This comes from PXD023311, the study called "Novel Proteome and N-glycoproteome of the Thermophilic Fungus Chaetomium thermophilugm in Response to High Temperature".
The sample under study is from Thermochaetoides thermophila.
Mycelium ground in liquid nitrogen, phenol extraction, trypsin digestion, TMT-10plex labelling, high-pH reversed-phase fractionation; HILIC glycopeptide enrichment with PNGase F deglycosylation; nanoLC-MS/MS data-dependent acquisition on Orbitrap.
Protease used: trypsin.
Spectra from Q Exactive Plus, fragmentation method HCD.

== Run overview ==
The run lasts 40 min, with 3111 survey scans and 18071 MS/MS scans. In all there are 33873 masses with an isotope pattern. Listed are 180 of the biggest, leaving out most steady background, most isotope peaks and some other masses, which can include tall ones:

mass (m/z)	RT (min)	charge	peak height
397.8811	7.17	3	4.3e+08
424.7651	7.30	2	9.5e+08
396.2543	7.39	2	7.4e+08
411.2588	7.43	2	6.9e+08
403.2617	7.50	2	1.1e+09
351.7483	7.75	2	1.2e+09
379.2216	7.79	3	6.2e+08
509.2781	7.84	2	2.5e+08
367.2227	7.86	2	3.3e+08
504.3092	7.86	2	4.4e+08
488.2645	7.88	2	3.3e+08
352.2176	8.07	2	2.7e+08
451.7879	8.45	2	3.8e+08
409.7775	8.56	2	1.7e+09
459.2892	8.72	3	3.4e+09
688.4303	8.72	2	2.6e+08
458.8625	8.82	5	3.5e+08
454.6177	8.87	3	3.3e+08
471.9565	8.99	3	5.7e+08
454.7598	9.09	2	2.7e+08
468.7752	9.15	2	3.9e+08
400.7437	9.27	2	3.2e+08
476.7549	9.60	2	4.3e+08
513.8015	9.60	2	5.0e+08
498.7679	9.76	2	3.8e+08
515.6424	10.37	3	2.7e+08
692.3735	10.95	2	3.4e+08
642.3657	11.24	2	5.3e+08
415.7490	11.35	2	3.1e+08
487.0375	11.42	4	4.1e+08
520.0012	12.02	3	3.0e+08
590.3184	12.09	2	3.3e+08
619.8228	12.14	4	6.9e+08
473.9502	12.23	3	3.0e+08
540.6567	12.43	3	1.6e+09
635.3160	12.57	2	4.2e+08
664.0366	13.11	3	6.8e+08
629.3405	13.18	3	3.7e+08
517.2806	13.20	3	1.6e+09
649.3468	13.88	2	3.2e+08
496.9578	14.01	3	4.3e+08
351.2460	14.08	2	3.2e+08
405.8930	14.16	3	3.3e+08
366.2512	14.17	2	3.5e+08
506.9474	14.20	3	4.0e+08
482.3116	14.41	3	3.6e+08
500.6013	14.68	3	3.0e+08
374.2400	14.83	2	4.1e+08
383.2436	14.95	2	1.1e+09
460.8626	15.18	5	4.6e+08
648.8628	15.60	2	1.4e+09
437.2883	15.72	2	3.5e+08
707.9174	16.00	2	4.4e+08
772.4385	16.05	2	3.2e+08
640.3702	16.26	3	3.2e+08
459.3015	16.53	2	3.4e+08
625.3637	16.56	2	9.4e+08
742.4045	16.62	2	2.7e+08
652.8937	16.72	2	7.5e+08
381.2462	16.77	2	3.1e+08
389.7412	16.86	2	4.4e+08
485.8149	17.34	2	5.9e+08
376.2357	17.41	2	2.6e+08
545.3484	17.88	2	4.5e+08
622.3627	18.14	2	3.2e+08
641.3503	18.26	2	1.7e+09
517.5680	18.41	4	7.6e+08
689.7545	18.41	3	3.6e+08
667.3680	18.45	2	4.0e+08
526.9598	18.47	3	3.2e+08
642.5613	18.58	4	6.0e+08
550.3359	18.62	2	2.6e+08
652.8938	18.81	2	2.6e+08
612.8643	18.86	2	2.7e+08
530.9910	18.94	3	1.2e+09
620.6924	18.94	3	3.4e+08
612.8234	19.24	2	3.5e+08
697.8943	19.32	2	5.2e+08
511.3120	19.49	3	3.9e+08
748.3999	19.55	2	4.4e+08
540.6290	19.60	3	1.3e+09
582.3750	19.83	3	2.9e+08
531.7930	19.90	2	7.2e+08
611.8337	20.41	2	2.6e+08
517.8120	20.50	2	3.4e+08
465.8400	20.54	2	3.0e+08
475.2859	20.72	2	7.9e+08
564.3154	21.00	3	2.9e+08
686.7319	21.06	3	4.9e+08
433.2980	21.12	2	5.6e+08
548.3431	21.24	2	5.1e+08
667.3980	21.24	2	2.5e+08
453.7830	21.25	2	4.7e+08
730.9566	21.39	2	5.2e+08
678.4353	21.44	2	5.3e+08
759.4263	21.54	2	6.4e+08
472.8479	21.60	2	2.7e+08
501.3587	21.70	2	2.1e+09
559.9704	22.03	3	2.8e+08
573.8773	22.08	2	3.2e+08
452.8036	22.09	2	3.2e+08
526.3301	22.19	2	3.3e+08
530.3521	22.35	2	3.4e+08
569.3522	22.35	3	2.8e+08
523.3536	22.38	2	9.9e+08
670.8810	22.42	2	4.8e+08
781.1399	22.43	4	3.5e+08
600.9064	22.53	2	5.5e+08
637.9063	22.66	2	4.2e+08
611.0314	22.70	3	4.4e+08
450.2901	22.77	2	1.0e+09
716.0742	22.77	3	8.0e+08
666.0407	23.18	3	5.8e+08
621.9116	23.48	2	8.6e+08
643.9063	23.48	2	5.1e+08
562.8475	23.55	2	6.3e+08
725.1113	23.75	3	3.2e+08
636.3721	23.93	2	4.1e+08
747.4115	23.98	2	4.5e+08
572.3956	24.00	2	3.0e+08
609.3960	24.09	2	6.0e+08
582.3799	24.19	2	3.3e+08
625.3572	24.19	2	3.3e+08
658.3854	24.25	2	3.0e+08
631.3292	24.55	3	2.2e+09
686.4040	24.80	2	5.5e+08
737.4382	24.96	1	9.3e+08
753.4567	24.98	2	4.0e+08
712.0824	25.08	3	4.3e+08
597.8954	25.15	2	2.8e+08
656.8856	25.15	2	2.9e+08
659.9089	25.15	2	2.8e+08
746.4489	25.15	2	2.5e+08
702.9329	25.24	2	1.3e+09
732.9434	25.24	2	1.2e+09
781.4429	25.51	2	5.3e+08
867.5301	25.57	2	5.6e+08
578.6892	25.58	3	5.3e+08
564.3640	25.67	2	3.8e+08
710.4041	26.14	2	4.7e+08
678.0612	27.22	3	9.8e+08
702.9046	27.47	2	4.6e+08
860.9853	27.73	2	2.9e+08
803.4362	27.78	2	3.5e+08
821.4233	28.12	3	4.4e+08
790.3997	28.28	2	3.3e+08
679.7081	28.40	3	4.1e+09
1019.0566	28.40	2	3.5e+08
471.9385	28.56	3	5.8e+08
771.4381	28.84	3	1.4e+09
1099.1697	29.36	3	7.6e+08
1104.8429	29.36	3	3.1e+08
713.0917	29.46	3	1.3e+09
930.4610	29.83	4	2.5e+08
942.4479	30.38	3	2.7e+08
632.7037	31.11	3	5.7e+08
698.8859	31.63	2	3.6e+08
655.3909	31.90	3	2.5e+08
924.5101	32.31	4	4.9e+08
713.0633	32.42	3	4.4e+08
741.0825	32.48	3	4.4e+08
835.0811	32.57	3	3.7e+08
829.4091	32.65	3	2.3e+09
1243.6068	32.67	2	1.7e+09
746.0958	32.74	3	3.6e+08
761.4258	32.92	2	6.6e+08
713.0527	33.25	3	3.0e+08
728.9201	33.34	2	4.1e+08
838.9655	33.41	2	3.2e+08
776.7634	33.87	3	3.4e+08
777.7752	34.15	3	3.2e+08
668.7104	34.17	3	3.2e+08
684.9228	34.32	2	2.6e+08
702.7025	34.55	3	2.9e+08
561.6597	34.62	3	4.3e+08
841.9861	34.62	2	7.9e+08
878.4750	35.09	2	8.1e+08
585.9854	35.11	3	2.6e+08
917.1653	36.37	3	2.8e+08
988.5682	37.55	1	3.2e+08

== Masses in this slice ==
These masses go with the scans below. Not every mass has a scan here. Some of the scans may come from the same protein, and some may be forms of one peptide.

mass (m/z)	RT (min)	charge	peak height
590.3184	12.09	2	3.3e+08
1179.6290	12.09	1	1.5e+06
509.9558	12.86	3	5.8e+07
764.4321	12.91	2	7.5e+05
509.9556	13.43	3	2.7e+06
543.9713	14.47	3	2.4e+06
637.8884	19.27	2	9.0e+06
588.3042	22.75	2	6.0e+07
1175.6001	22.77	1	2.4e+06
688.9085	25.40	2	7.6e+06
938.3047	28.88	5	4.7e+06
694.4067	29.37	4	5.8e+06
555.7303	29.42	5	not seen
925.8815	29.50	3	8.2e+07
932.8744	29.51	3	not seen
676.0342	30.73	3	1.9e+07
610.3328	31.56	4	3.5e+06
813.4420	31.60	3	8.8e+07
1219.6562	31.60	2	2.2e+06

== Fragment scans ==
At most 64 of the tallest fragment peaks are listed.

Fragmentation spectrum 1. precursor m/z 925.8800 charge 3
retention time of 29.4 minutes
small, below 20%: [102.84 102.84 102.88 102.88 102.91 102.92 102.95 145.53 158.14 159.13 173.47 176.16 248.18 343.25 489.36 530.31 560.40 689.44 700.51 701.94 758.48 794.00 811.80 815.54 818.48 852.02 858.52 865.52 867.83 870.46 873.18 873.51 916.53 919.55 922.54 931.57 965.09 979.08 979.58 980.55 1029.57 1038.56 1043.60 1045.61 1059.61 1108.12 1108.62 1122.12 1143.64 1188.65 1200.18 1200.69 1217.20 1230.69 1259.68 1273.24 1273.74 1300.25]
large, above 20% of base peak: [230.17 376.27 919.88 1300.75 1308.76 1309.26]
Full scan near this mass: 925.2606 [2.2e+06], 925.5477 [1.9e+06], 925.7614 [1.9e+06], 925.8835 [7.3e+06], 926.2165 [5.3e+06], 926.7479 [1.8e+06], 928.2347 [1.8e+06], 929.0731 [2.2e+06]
Top hit: [+229.1629]-LK[+229.1629]DEDEALK[+229.1629]NLEEAIK[+229.1629] with an M+1 precursor
Certainty: confident, 99%
Protein: peptidylprolyl isomerase (CTHT_0046150, G0S9J9, Chaetomium thermophilum)
Fragment assignments: 230.17 = cleaved tag, 343.25 = b1, 376.27 = y1, 489.36 = y2, 530.31 = b5 2+, 560.40 = y3, 689.44 = y4, 700.51 = b2, 701.94 = y8 2+, 758.48 = y9 2+, 794.00 = y10 2+, 815.54 = b3, 818.48 = y5, 858.52 = y11 2+, 865.52 = b9 2+, 919.55 = precursor-H2O 3+, 919.88 = precursor-NH3 3+, 922.54 = b10 2+, 931.57 = y6, 979.08 = b11 2+, 979.58 = b11 2+ iso1, 980.55 = y13 2+, 1043.60 = b12 2+, 1045.61 = y7, 1059.61 = b5, 1108.12 = b13 2+, 1108.62 = b13 2+ iso1, 1143.64 = b14 2+, 1188.65 = b6, 1200.18 = b15 2+, 1200.69 = b15 2+ iso1, 1259.68 = b7

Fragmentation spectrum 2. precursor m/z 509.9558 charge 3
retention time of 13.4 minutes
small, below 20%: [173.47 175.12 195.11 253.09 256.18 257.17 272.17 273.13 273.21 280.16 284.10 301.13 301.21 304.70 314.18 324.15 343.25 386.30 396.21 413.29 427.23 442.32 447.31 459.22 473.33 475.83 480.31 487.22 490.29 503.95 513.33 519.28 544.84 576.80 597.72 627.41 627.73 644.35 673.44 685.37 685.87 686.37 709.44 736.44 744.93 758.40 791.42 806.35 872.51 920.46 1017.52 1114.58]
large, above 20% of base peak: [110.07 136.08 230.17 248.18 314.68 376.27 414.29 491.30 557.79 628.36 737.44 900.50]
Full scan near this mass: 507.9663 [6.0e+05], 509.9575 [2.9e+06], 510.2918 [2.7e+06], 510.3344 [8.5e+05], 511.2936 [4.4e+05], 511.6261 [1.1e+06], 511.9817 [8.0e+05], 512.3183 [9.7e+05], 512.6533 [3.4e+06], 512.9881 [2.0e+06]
Top hit: [+229.1629]-AIPPEYHDK[+229.1629]
Certainty: confident, 99%
Protein: Cyclin-dependent kinases regulatory subunit (CTHT_0058520, G0SCV6, Chaetomium thermophilum)
Fragment assignments: 110.07 = imm(H), 136.08 = imm(Y), 195.11 = PP internal, 230.17 = cleaved tag, 253.09 = HD internal, 273.13 = YH-CO internal, 273.21 = a1, 301.13 = YH internal, 301.21 = b1, 314.68 = y3 2+, 324.15 = PPE internal, 376.27 = y1, 386.30 = a2, 396.21 = y4 2+, 414.29 = b2, 487.22 = PPEY internal, 491.30 = y2, 503.95 = precursor-H2O 3+, 519.28 = b7 2+, 557.79 = y7 2+, 576.80 = b8 2+, 628.36 = y3, 709.44 = a5, 737.44 = b5, 791.42 = y4, 872.51 = a6, 900.50 = b6, 920.46 = y5, 1017.52 = y6, 1114.58 = y7

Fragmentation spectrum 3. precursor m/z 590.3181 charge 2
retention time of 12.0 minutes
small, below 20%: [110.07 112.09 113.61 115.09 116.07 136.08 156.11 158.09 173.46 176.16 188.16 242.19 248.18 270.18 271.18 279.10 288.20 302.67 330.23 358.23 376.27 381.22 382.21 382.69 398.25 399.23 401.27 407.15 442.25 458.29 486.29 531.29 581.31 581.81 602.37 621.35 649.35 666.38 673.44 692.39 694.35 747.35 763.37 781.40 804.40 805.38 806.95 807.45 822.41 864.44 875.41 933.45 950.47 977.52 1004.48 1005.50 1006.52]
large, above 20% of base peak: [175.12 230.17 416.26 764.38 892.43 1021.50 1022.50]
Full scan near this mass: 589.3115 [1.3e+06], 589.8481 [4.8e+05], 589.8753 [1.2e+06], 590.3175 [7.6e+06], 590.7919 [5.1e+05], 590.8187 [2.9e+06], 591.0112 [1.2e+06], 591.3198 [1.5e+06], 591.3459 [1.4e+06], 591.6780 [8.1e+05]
Top hit: [+229.1629]-QQYDQLR
Certainty: confident, 99%
Protein: peptidylprolyl isomerase (CTHT_0046150, G0S9J9, Chaetomium thermophilum)
Fragment assignments: 112.09 = imm(R-NH3), 136.08 = imm(Y), 158.09 = y1-NH3, 175.12 = y1, 230.17 = cleaved tag, 271.18 = y2-NH3, 279.10 = YD internal, 288.20 = y2, 330.23 = a1, 358.23 = b1, 398.25 = y3-H2O, 399.23 = y3-NH3, 407.15 = QYD internal, 416.26 = y3, 458.29 = a2, 486.29 = b2, 531.29 = y4, 581.31 = precursor-H2O 2+, 581.81 = precursor-NH3 2+, 621.35 = a3, 649.35 = b3, 694.35 = y5, 747.35 = b4-NH3, 764.38 = b4, 804.40 = y6-H2O, 805.38 = y6-NH3, 822.41 = y6, 864.44 = a5, 875.41 = b5-NH3, 892.43 = b5

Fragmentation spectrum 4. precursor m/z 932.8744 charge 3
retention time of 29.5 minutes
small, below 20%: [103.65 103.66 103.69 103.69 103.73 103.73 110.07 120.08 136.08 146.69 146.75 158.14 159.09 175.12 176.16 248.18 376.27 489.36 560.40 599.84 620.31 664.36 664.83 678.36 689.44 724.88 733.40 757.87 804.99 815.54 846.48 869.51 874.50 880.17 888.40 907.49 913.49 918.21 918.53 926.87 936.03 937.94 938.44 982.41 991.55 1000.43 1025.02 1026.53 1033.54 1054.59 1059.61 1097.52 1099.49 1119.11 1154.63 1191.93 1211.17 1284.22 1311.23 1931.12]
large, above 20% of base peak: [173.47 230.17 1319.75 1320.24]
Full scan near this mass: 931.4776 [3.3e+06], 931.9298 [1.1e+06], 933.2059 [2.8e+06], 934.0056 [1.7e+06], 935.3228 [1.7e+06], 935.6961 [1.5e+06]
Top hit: [+229.1629]-LK[+229.1629]DEDEALK[+229.1629]NLEEAIK[+229.1629] and a sodium ion in place of a proton (+21.982 Da), position not fixed by the fragments
Certainty: possible, 40%
Other contenders: other (possible, 60%)
Protein: peptidylprolyl isomerase (CTHT_0046150, G0S9J9, Chaetomium thermophilum), if the peptide is right
Fragment assignments: 230.17 = cleaved tag, 376.27 = y1, 489.36 = y2, 560.40 = y3, 689.44 = y4, 804.99 = y10 2+, 815.54 = b3, 869.51 = y11 2+, 926.87 = precursor-H2O 3+, 991.55 = y13 2+, 1054.59 = b12 2+, 1059.61 = b5, 1119.11 = b13 2+, 1154.63 = b14 2+, 1211.17 = b15 2+

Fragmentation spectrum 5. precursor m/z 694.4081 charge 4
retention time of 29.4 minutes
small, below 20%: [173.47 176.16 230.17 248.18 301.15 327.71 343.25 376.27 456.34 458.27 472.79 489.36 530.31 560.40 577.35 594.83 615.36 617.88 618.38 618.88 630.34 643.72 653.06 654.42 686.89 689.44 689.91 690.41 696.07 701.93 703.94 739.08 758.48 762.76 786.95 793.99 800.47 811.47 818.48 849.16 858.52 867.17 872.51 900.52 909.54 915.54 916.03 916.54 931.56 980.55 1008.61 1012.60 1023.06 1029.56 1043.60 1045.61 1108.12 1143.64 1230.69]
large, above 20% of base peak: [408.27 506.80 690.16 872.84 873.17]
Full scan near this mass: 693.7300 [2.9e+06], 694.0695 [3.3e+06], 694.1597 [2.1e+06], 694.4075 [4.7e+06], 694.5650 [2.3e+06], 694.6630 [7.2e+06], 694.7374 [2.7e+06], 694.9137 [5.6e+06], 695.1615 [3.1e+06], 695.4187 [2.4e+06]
Top hit: [+229.1629]-LK[+229.1629]DEDEALK[+229.1629]NLEEAIK[+229.1629]
Certainty: probable, 90%
Protein: peptidylprolyl isomerase (CTHT_0046150, G0S9J9, Chaetomium thermophilum)
Fragment assignments: 230.17 = cleaved tag, 343.25 = b1, 376.27 = y1, 408.27 = b3 2+, 472.79 = b4 2+, 489.36 = y2, 530.31 = b5 2+, 560.40 = y3, 577.35 = b9 3+, 594.83 = b6 2+, 615.36 = b10 3+, 630.34 = b7 2+, 653.06 = b11 3+, 686.89 = b8 2+, 689.44 = y4, 689.91 = precursor-H2O 4+, 690.16 = precursor-NH3 4+, 690.41 = precursor-NH3 4+ iso1, 696.07 = b12 3+, 701.93 = y8 2+, 739.08 = b13 3+, 758.48 = y9 2+, 762.76 = b14 3+, 793.99 = y10 2+, 811.47 = y15 3+, 818.48 = y5, 858.52 = y11 2+, 916.03 = y12 2+, 916.54 = y12 2+ iso1, 931.56 = y6, 980.55 = y13 2+, 1029.56 = y14-NH3 2+, 1043.60 = b12 2+, 1045.61 = y7, 1108.12 = b13 2+, 1143.64 = b14 2+

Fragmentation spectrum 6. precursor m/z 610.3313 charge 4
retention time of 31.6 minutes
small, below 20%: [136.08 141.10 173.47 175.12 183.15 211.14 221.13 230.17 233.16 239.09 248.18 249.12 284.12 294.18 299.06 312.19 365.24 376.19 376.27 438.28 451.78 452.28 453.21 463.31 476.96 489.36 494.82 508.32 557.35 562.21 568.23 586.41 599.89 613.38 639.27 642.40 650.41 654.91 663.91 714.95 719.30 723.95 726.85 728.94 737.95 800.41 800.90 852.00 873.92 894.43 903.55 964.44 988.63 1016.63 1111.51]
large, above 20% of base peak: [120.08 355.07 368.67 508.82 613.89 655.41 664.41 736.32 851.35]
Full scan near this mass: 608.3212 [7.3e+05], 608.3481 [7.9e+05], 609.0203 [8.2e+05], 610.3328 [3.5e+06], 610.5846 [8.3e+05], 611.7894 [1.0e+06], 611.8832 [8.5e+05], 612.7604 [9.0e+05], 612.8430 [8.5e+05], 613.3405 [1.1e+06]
Top hit: [+229.1629]-K[+229.1629]QGMLPLTFIDPADYDR
Certainty: confident, 99%
Protein: Aconitate hydratase, mitochondrial (CTHT_0048840, G0SB45, Chaetomium thermophilum)
Fragment assignments: 120.08 = imm(F), 136.08 = imm(Y), 175.12 = y1, 183.15 = LP-CO internal, 211.14 = LP internal, 221.13 = TF-CO internal, 230.17 = cleaved tag, 249.12 = TF internal, 284.12 = DPA internal, 294.18 = PLT-H2O internal, 312.19 = PLT internal, 368.67 = y6 2+, 376.19 = FID internal, 452.28 = b4 2+, 453.21 = y3, 508.82 = b5 2+, 557.35 = b6 2+, 562.21 = PADYD internal, 568.23 = y4, 613.89 = b7 2+, 639.27 = y5, 655.41 = b8-H2O 2+, 664.41 = b8 2+, 719.30 = y6-NH3, 728.94 = b9-H2O 2+, 736.32 = y6, 737.95 = b9 2+, 851.35 = y7, 852.00 = b11 2+, 903.55 = b4, 964.44 = y8, 988.63 = a5, 1016.63 = b5, 1111.51 = y9

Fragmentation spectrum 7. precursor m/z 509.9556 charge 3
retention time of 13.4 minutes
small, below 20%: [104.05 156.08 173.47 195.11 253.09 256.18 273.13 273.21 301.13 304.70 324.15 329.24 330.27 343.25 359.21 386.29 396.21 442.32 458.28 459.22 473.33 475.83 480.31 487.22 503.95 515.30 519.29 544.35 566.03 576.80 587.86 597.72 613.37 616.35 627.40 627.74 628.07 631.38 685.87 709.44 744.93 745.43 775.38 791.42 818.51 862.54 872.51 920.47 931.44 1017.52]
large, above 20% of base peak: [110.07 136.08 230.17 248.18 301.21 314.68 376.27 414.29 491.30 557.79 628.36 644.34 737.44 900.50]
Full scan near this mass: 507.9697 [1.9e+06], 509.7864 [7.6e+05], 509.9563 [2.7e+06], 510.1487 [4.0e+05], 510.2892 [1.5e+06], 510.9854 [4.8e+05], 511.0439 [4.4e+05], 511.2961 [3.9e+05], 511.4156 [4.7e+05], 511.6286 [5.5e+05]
Same precursor as scan 2 and at about the same time. The peaks in common include scan 2's y2, y3, y3 2+, y4, y4 2+, y5, y6 and y7 2+.
Top hit: [+229.1629]-AIPPEYHDK[+229.1629]
Certainty: confident, 99%
Protein: Cyclin-dependent kinases regulatory subunit (CTHT_0058520, G0SCV6, Chaetomium thermophilum)
Fragment assignments: 110.07 = imm(H), 136.08 = imm(Y), 195.11 = PP internal, 230.17 = cleaved tag, 253.09 = HD internal, 273.13 = YH-CO internal, 273.21 = a1, 301.13 = YH internal, 301.21 = b1, 314.68 = y3 2+, 324.15 = PPE internal, 376.27 = y1, 386.29 = a2, 396.21 = y4 2+, 414.29 = b2, 487.22 = PPEY internal, 491.30 = y2, 503.95 = precursor-H2O 3+, 519.29 = b7 2+, 557.79 = y7 2+, 576.80 = b8 2+, 628.36 = y3, 709.44 = a5, 737.44 = b5, 791.42 = y4, 872.51 = a6, 900.50 = b6, 920.47 = y5, 1017.52 = y6

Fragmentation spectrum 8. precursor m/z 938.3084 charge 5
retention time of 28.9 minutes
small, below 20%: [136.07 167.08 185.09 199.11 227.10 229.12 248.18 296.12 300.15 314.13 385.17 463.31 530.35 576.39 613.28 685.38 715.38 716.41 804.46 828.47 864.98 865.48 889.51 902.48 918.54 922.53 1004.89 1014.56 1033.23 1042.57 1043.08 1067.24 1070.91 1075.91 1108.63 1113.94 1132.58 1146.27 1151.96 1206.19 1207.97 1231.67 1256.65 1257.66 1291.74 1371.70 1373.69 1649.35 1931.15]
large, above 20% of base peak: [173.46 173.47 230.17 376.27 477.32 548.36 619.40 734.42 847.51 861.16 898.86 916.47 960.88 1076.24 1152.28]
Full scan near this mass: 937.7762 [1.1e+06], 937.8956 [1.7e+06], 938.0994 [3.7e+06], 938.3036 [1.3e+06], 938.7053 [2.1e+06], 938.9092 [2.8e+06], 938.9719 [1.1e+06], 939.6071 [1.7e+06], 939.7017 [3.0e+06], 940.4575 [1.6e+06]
Top hit: [+229.1629]-QIEN[+0.9840]LQTQADK[+229.1629]PIK[+229.1629]DAVIADC[+57.0215]GELDPSEALDAATK[+229.1629] with an M+2 precursor
Certainty: likely, 75%
Other contenders: [+229.1629]-Q[+0.9840]IENLQTQADK[+229.1629]PIK[+229.1629]DAVIADC[+57.0215]GELDPSEALDAATK[+229.1629] with an M+2 precursor (unlikely, 10%)
Protein: peptidylprolyl isomerase (CTHT_0046150, G0S9J9, Chaetomium thermophilum)
Fragment assignments, assuming the first: 167.08 = PS-H2O internal, 185.09 = PS internal, 229.12 = N[+0.9840]L internal, 230.17 = cleaved tag, 296.12 = PSE-H2O internal, 300.15 = IAD internal, 314.13 = PSE internal, 376.27 = y1, 385.17 = PSEA internal, 477.32 = y2, 530.35 = y3-H2O, 548.36 = y3, 613.28 = PSEALD internal, 619.40 = y4, 715.38 = b4, 716.41 = y5-H2O, 734.42 = y5, 804.46 = b15 3+, 847.51 = y6, 861.16 = b17 3+, 864.98 = b11 2+, 865.48 = b11 2+ iso1, 898.86 = b18 3+, 916.47 = y22 3+, 918.54 = y7, 922.53 = b19 3+, 960.88 = b20 3+, 1033.23 = b22 3+, 1076.24 = b23 3+, 1113.94 = b24 3+, 1152.28 = b25 3+, 1206.19 = b15 2+, 1231.67 = y10, 1256.65 = b9, 1257.66 = b9 iso1, 1371.70 = b10

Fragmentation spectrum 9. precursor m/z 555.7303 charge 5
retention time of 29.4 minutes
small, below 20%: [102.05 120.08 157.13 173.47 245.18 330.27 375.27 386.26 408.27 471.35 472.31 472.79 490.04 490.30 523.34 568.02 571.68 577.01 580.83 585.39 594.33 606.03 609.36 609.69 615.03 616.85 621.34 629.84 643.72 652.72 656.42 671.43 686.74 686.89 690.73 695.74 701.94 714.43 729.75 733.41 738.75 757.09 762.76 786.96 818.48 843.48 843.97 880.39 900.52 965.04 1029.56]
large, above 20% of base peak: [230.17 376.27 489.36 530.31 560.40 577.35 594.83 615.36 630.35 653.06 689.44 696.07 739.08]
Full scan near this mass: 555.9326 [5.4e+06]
The same neutral mass as scan 5, at another charge and at about the same time. The peaks in common include that scan's b13 3+, b14 3+, y1, y2, y3, y4, y5 and y8 2+.
Top hit: [+229.1629]-LK[+229.1629]DEDEALK[+229.1629]NLEEAIK[+229.1629]
Certainty: confident, 99%
Protein: peptidylprolyl isomerase (CTHT_0046150, G0S9J9, Chaetomium thermophilum)
Fragment assignments: 102.05 = imm(E), 230.17 = cleaved tag, 245.18 = y2 2+, 376.27 = y1, 408.27 = b3 2+, 471.35 = y2-H2O, 472.31 = K[+229.1629]N internal, 472.79 = b4 2+, 489.36 = y2, 530.31 = b5 2+, 560.40 = y3, 577.35 = b9 3+, 585.39 = LK[+229.1629]N internal, 594.83 = b6 2+, 615.36 = b10 3+, 621.34 = b7-H2O 2+, 630.35 = b7 2+, 653.06 = b11 3+, 671.43 = y4-H2O, 686.89 = b8 2+, 689.44 = y4, 696.07 = b12 3+, 701.94 = y8 2+, 714.43 = K[+229.1629]NLE internal, 739.08 = b13 3+, 762.76 = b14 3+, 818.48 = y5, 1029.56 = y14-NH3 2+

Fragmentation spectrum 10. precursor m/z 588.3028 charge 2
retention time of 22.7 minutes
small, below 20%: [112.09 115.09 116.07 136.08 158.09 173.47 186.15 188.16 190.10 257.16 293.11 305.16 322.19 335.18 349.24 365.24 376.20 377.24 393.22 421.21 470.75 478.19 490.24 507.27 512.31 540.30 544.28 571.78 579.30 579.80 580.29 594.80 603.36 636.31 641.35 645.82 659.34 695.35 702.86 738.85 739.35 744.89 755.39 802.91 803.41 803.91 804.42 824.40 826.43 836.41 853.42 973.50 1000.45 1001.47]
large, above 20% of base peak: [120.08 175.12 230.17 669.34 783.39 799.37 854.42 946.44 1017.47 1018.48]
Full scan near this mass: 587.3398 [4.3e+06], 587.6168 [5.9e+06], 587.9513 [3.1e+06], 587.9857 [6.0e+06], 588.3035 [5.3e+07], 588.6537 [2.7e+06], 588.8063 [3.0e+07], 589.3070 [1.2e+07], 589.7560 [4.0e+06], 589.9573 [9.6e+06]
Top hit: [+229.1629]-FYENAFR
Certainty: probable, 95%
Protein: Methyltransferase-like protein (CTHT_0004390, G0RZV9, Chaetomium thermophilum)
Fragment assignments: 112.09 = imm(R-NH3), 120.08 = imm(F), 136.08 = imm(Y), 158.09 = y1-NH3, 175.12 = y1, 230.17 = cleaved tag, 293.11 = YE internal, 305.16 = y2-NH3, 322.19 = y2, 349.24 = a1, 376.20 = y3-NH3, 377.24 = b1, 393.22 = y3, 478.19 = YENA internal, 490.24 = y4-NH3, 507.27 = y4, 512.31 = a2, 540.30 = b2, 579.30 = precursor-H2O 2+, 579.80 = precursor-NH3 2+, 636.31 = y5, 641.35 = a3, 669.34 = b3, 755.39 = a4, 783.39 = b4, 799.37 = y6, 826.43 = a5, 836.41 = b5-H2O, 854.42 = b5

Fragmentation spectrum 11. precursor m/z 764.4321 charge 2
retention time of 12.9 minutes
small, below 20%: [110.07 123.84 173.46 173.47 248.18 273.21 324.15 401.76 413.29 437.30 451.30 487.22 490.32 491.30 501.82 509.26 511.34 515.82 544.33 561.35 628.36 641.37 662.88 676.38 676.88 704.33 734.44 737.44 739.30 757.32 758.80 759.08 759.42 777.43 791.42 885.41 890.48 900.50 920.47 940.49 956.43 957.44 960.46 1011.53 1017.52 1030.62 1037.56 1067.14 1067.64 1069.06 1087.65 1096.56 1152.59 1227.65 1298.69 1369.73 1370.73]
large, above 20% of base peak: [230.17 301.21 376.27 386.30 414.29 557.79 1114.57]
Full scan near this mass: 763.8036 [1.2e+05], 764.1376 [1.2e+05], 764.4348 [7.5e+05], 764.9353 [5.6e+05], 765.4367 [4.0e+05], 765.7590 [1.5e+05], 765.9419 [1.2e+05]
Same neutral mass as scan 2, in a different charge state and at about the same time. Recurring here: scan 2's y1, y2, y3, y4, y5, y6, y7 and y7 2+.
Top hit: [+229.1629]-AIPPEYHDK[+229.1629]
Certainty: confident, 99%
Protein: Cyclin-dependent kinases regulatory subunit (CTHT_0058520, G0SCV6, Chaetomium thermophilum)
Fragment assignments: 110.07 = imm(H), 230.17 = cleaved tag, 273.21 = a1, 301.21 = b1, 324.15 = PPE internal, 376.27 = y1, 386.30 = a2, 414.29 = b2, 487.22 = PPEY internal, 491.30 = y2, 509.26 = y6 2+, 511.34 = b3, 557.79 = y7 2+, 628.36 = y3, 737.44 = b5, 739.30 = PPEYHD internal, 791.42 = y4, 900.50 = b6, 920.47 = y5, 1017.52 = y6, 1037.56 = b7, 1096.56 = y7-H2O, 1114.57 = y7, 1152.59 = b8, 1227.65 = y8

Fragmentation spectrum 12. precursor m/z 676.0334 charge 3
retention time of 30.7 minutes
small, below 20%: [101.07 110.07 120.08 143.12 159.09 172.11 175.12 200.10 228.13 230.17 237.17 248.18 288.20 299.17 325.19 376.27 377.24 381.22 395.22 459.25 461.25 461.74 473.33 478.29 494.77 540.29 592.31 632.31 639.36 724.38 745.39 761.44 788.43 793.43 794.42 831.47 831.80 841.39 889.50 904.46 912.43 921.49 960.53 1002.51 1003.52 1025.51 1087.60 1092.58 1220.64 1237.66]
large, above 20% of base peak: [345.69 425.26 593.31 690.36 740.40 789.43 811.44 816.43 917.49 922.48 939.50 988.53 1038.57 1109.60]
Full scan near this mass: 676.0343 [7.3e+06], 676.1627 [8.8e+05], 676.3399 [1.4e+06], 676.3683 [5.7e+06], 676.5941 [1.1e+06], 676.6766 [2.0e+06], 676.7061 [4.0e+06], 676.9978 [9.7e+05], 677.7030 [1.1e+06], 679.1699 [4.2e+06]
Top hit: [+229.1629]-FTDPVQAVQATVDHIR
Certainty: confident, 99%
Protein: 5'-nucleotidase-like protein (CTHT_0072030, G0SFT2, Chaetomium thermophilum)
Fragment assignments: 101.07 = imm(Q), 110.07 = imm(H), 120.08 = imm(F), 172.11 = QA-CO internal, 175.12 = y1, 200.10 = QA internal, 228.13 = VQ internal, 230.17 = cleaved tag, 288.20 = y2, 299.17 = VQA internal, 325.19 = PVQ internal, 377.24 = b1, 425.26 = y3, 461.25 = y8-H2O 2+, 461.74 = y8-NH3 2+, 478.29 = b2, 540.29 = y4, 593.31 = b3, 639.36 = y5, 690.36 = b4, 740.40 = y6, 761.44 = a5, 789.43 = b5, 793.43 = y7-H2O, 794.42 = y7-NH3, 811.44 = y7, 816.43 = y15-H2O 2+, 889.50 = a6, 917.49 = b6, 921.49 = y8-H2O, 922.48 = y8-NH3, 939.50 = y8, 960.53 = a7, 988.53 = b7, 1038.57 = y9, 1087.60 = b8, 1092.58 = y10-NH3, 1109.60 = y10, 1220.64 = y11-NH3, 1237.66 = y11
Likely co-fragmented peptide: [+229.1629]-TEDGLAWIAWDHDLR/3 at m/z 676.34, with 632.31 = b4, 745.39 = b5, 841.39 = y6, 912.43 = y7, 1002.51 = b7, 1025.51 = y8

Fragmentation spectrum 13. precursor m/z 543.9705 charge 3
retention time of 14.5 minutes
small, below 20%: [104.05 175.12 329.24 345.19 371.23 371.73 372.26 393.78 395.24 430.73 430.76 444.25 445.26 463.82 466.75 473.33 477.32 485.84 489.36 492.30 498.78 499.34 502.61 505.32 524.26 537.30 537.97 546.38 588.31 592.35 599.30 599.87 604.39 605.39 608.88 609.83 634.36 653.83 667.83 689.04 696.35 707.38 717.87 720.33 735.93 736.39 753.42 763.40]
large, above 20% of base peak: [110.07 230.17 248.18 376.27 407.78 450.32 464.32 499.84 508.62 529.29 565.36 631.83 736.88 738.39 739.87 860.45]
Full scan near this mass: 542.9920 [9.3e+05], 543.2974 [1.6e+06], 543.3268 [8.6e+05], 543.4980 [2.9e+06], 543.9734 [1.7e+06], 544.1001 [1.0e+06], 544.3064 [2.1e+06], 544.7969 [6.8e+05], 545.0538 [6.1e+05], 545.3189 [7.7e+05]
Top hit: [+229.1629]-RPWTPEEEK[+229.1629]
Certainty: probable, 90%
Protein: HTH myb-type domain-containing protein (CTHT_0006580, G0RYG2, Chaetomium thermophilum)
Fragment assignments: 230.17 = cleaved tag, 376.27 = y1, 430.73 = y5 2+, 498.78 = b6 2+, 505.32 = y2, 537.97 = precursor-H2O 3+, 634.36 = y3, 753.42 = b4-NH3, 763.40 = y4, 860.45 = y5

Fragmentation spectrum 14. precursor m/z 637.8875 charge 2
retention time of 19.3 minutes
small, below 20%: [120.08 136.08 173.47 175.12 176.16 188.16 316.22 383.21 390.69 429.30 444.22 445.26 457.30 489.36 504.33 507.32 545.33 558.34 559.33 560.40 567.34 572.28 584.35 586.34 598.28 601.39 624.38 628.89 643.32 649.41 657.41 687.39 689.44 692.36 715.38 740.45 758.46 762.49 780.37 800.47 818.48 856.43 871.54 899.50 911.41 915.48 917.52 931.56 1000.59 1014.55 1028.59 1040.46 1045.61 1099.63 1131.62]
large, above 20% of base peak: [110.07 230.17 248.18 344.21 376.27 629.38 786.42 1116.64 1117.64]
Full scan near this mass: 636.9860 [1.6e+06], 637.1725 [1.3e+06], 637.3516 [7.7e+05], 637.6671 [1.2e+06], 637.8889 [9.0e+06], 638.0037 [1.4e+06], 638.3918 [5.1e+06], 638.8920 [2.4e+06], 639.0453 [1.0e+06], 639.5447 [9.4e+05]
Against scan 5, this peptide measures about 1499.84 Da lighter. The peaks in common include that scan's y1, y2, y3, y4, y5 and y6.
Top hit: [+229.1629]-NLEEAIK[+229.1629]
Certainty: confident, 99%
Protein: peptidylprolyl isomerase (CTHT_0046150, G0S9J9, Chaetomium thermophilum)
Fragment assignments: 230.17 = cleaved tag, 316.22 = a1, 344.21 = b1, 376.27 = y1, 429.30 = a2, 457.30 = b2, 489.36 = y2, 558.34 = a3, 560.40 = y3, 586.34 = b3, 628.89 = precursor-H2O 2+, 629.38 = precursor-NH3 2+, 687.39 = a4, 689.44 = y4, 715.38 = b4, 786.42 = b5, 800.47 = y5-H2O, 818.48 = y5, 899.50 = b6, 931.56 = y6

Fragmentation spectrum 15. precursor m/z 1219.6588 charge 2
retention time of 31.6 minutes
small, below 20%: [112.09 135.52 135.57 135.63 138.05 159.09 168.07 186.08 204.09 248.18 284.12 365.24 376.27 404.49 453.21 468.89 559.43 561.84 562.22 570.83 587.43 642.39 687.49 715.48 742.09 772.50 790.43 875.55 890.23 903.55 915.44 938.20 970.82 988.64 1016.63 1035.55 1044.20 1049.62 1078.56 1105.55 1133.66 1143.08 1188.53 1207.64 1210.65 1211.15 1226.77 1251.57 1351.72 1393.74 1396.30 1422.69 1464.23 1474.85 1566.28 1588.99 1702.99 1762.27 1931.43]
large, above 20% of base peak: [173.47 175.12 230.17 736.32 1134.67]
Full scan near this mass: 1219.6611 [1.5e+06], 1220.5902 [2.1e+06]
The same neutral mass as scan 6, in a different charge state and at about the same time. Recurring here: scan 6's b4, b5, y1, y3 and y6.
Top hit: [+229.1629]-K[+229.1629]QGMLPLTFIDPADYDR
Certainty: confident, 99%
Protein: Aconitate hydratase, mitochondrial (CTHT_0048840, G0SB45, Chaetomium thermophilum)
Fragment assignments: 112.09 = imm(R-NH3), 175.12 = y1, 230.17 = cleaved tag, 284.12 = DPA internal, 453.21 = y3, 559.43 = a1, 562.22 = PADYD internal, 587.43 = b1, 687.49 = a2, 715.48 = b2, 736.32 = y6, 772.50 = b3, 875.55 = a4, 903.55 = b4, 988.64 = a5, 1016.63 = b5, 1210.65 = precursor-H2O 2+, 1211.15 = precursor-NH3 2+, 1226.77 = b7, 1422.69 = y12, 1702.99 = b11

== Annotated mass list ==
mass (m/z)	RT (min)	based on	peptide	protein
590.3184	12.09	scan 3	[+229.1629]-QQYDQLR	peptidylprolyl isomerase (G0S9J9)
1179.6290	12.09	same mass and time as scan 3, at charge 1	[+229.1629]-QQYDQLR	peptidylprolyl isomerase (G0S9J9)
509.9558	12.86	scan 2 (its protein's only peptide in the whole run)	[+229.1629]-AIPPEYHDK[+229.1629]	Cyclin-dependent kinases regulatory subunit (G0SCV6) (rests on one peptide)
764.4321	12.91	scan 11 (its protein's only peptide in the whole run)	[+229.1629]-AIPPEYHDK[+229.1629]	Cyclin-dependent kinases regulatory subunit (G0SCV6) (rests on one peptide)
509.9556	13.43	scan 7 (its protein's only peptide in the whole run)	[+229.1629]-AIPPEYHDK[+229.1629]	Cyclin-dependent kinases regulatory subunit (G0SCV6) (rests on one peptide)
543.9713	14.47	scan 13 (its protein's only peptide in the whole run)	[+229.1629]-RPWTPEEEK[+229.1629]	HTH myb-type domain-containing protein (G0RYG2) (rests on one peptide)
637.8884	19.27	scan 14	[+229.1629]-NLEEAIK[+229.1629]	peptidylprolyl isomerase (G0S9J9)
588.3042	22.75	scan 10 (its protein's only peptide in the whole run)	[+229.1629]-FYENAFR	Methyltransferase-like protein (G0RZV9) (rests on one peptide)
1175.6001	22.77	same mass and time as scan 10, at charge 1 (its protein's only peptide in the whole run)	[+229.1629]-FYENAFR	Methyltransferase-like protein (G0RZV9) (rests on one peptide)
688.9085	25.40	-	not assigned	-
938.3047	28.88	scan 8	[+229.1629]-QIEN[+0.9840]LQTQADK[+229.1629]PIK[+229.1629]DAVIADC[+57.0215]GELDPSEALDAATK[+229.1629] with an M+2 precursor (uncertain)	peptidylprolyl isomerase (G0S9J9)
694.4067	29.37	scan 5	[+229.1629]-LK[+229.1629]DEDEALK[+229.1629]NLEEAIK[+229.1629]	peptidylprolyl isomerase (G0S9J9)
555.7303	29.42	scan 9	[+229.1629]-LK[+229.1629]DEDEALK[+229.1629]NLEEAIK[+229.1629]	peptidylprolyl isomerase (G0S9J9)
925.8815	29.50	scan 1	[+229.1629]-LK[+229.1629]DEDEALK[+229.1629]NLEEAIK[+229.1629] with an M+1 precursor	peptidylprolyl isomerase (G0S9J9)
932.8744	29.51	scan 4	[+229.1629]-LK[+229.1629]DEDEALK[+229.1629]NLEEAIK[+229.1629] and a sodium ion in place of a proton (+21.982 Da), position not fixed by the fragments (only a guess)	peptidylprolyl isomerase (G0S9J9), if the peptide is right
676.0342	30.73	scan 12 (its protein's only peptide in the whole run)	[+229.1629]-FTDPVQAVQATVDHIR	5'-nucleotidase-like protein (G0SFT2) (rests on one peptide)
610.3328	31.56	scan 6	[+229.1629]-K[+229.1629]QGMLPLTFIDPADYDR	Aconitate hydratase, mitochondrial (G0SB45)
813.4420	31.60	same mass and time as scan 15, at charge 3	[+229.1629]-K[+229.1629]QGMLPLTFIDPADYDR	Aconitate hydratase, mitochondrial (G0SB45)
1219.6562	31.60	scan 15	[+229.1629]-K[+229.1629]QGMLPLTFIDPADYDR	Aconitate hydratase, mitochondrial (G0SB45)

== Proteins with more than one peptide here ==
- Scans 1, 3, 5, 8, 9 and 14: 4 peptides of peptidylprolyl isomerase (CTHT_0046150, G0S9J9, Chaetomium thermophilum). These scans cover residues 162-196, 273-279 and 331-346 of its 382 residues. Scan 4 may belong here too.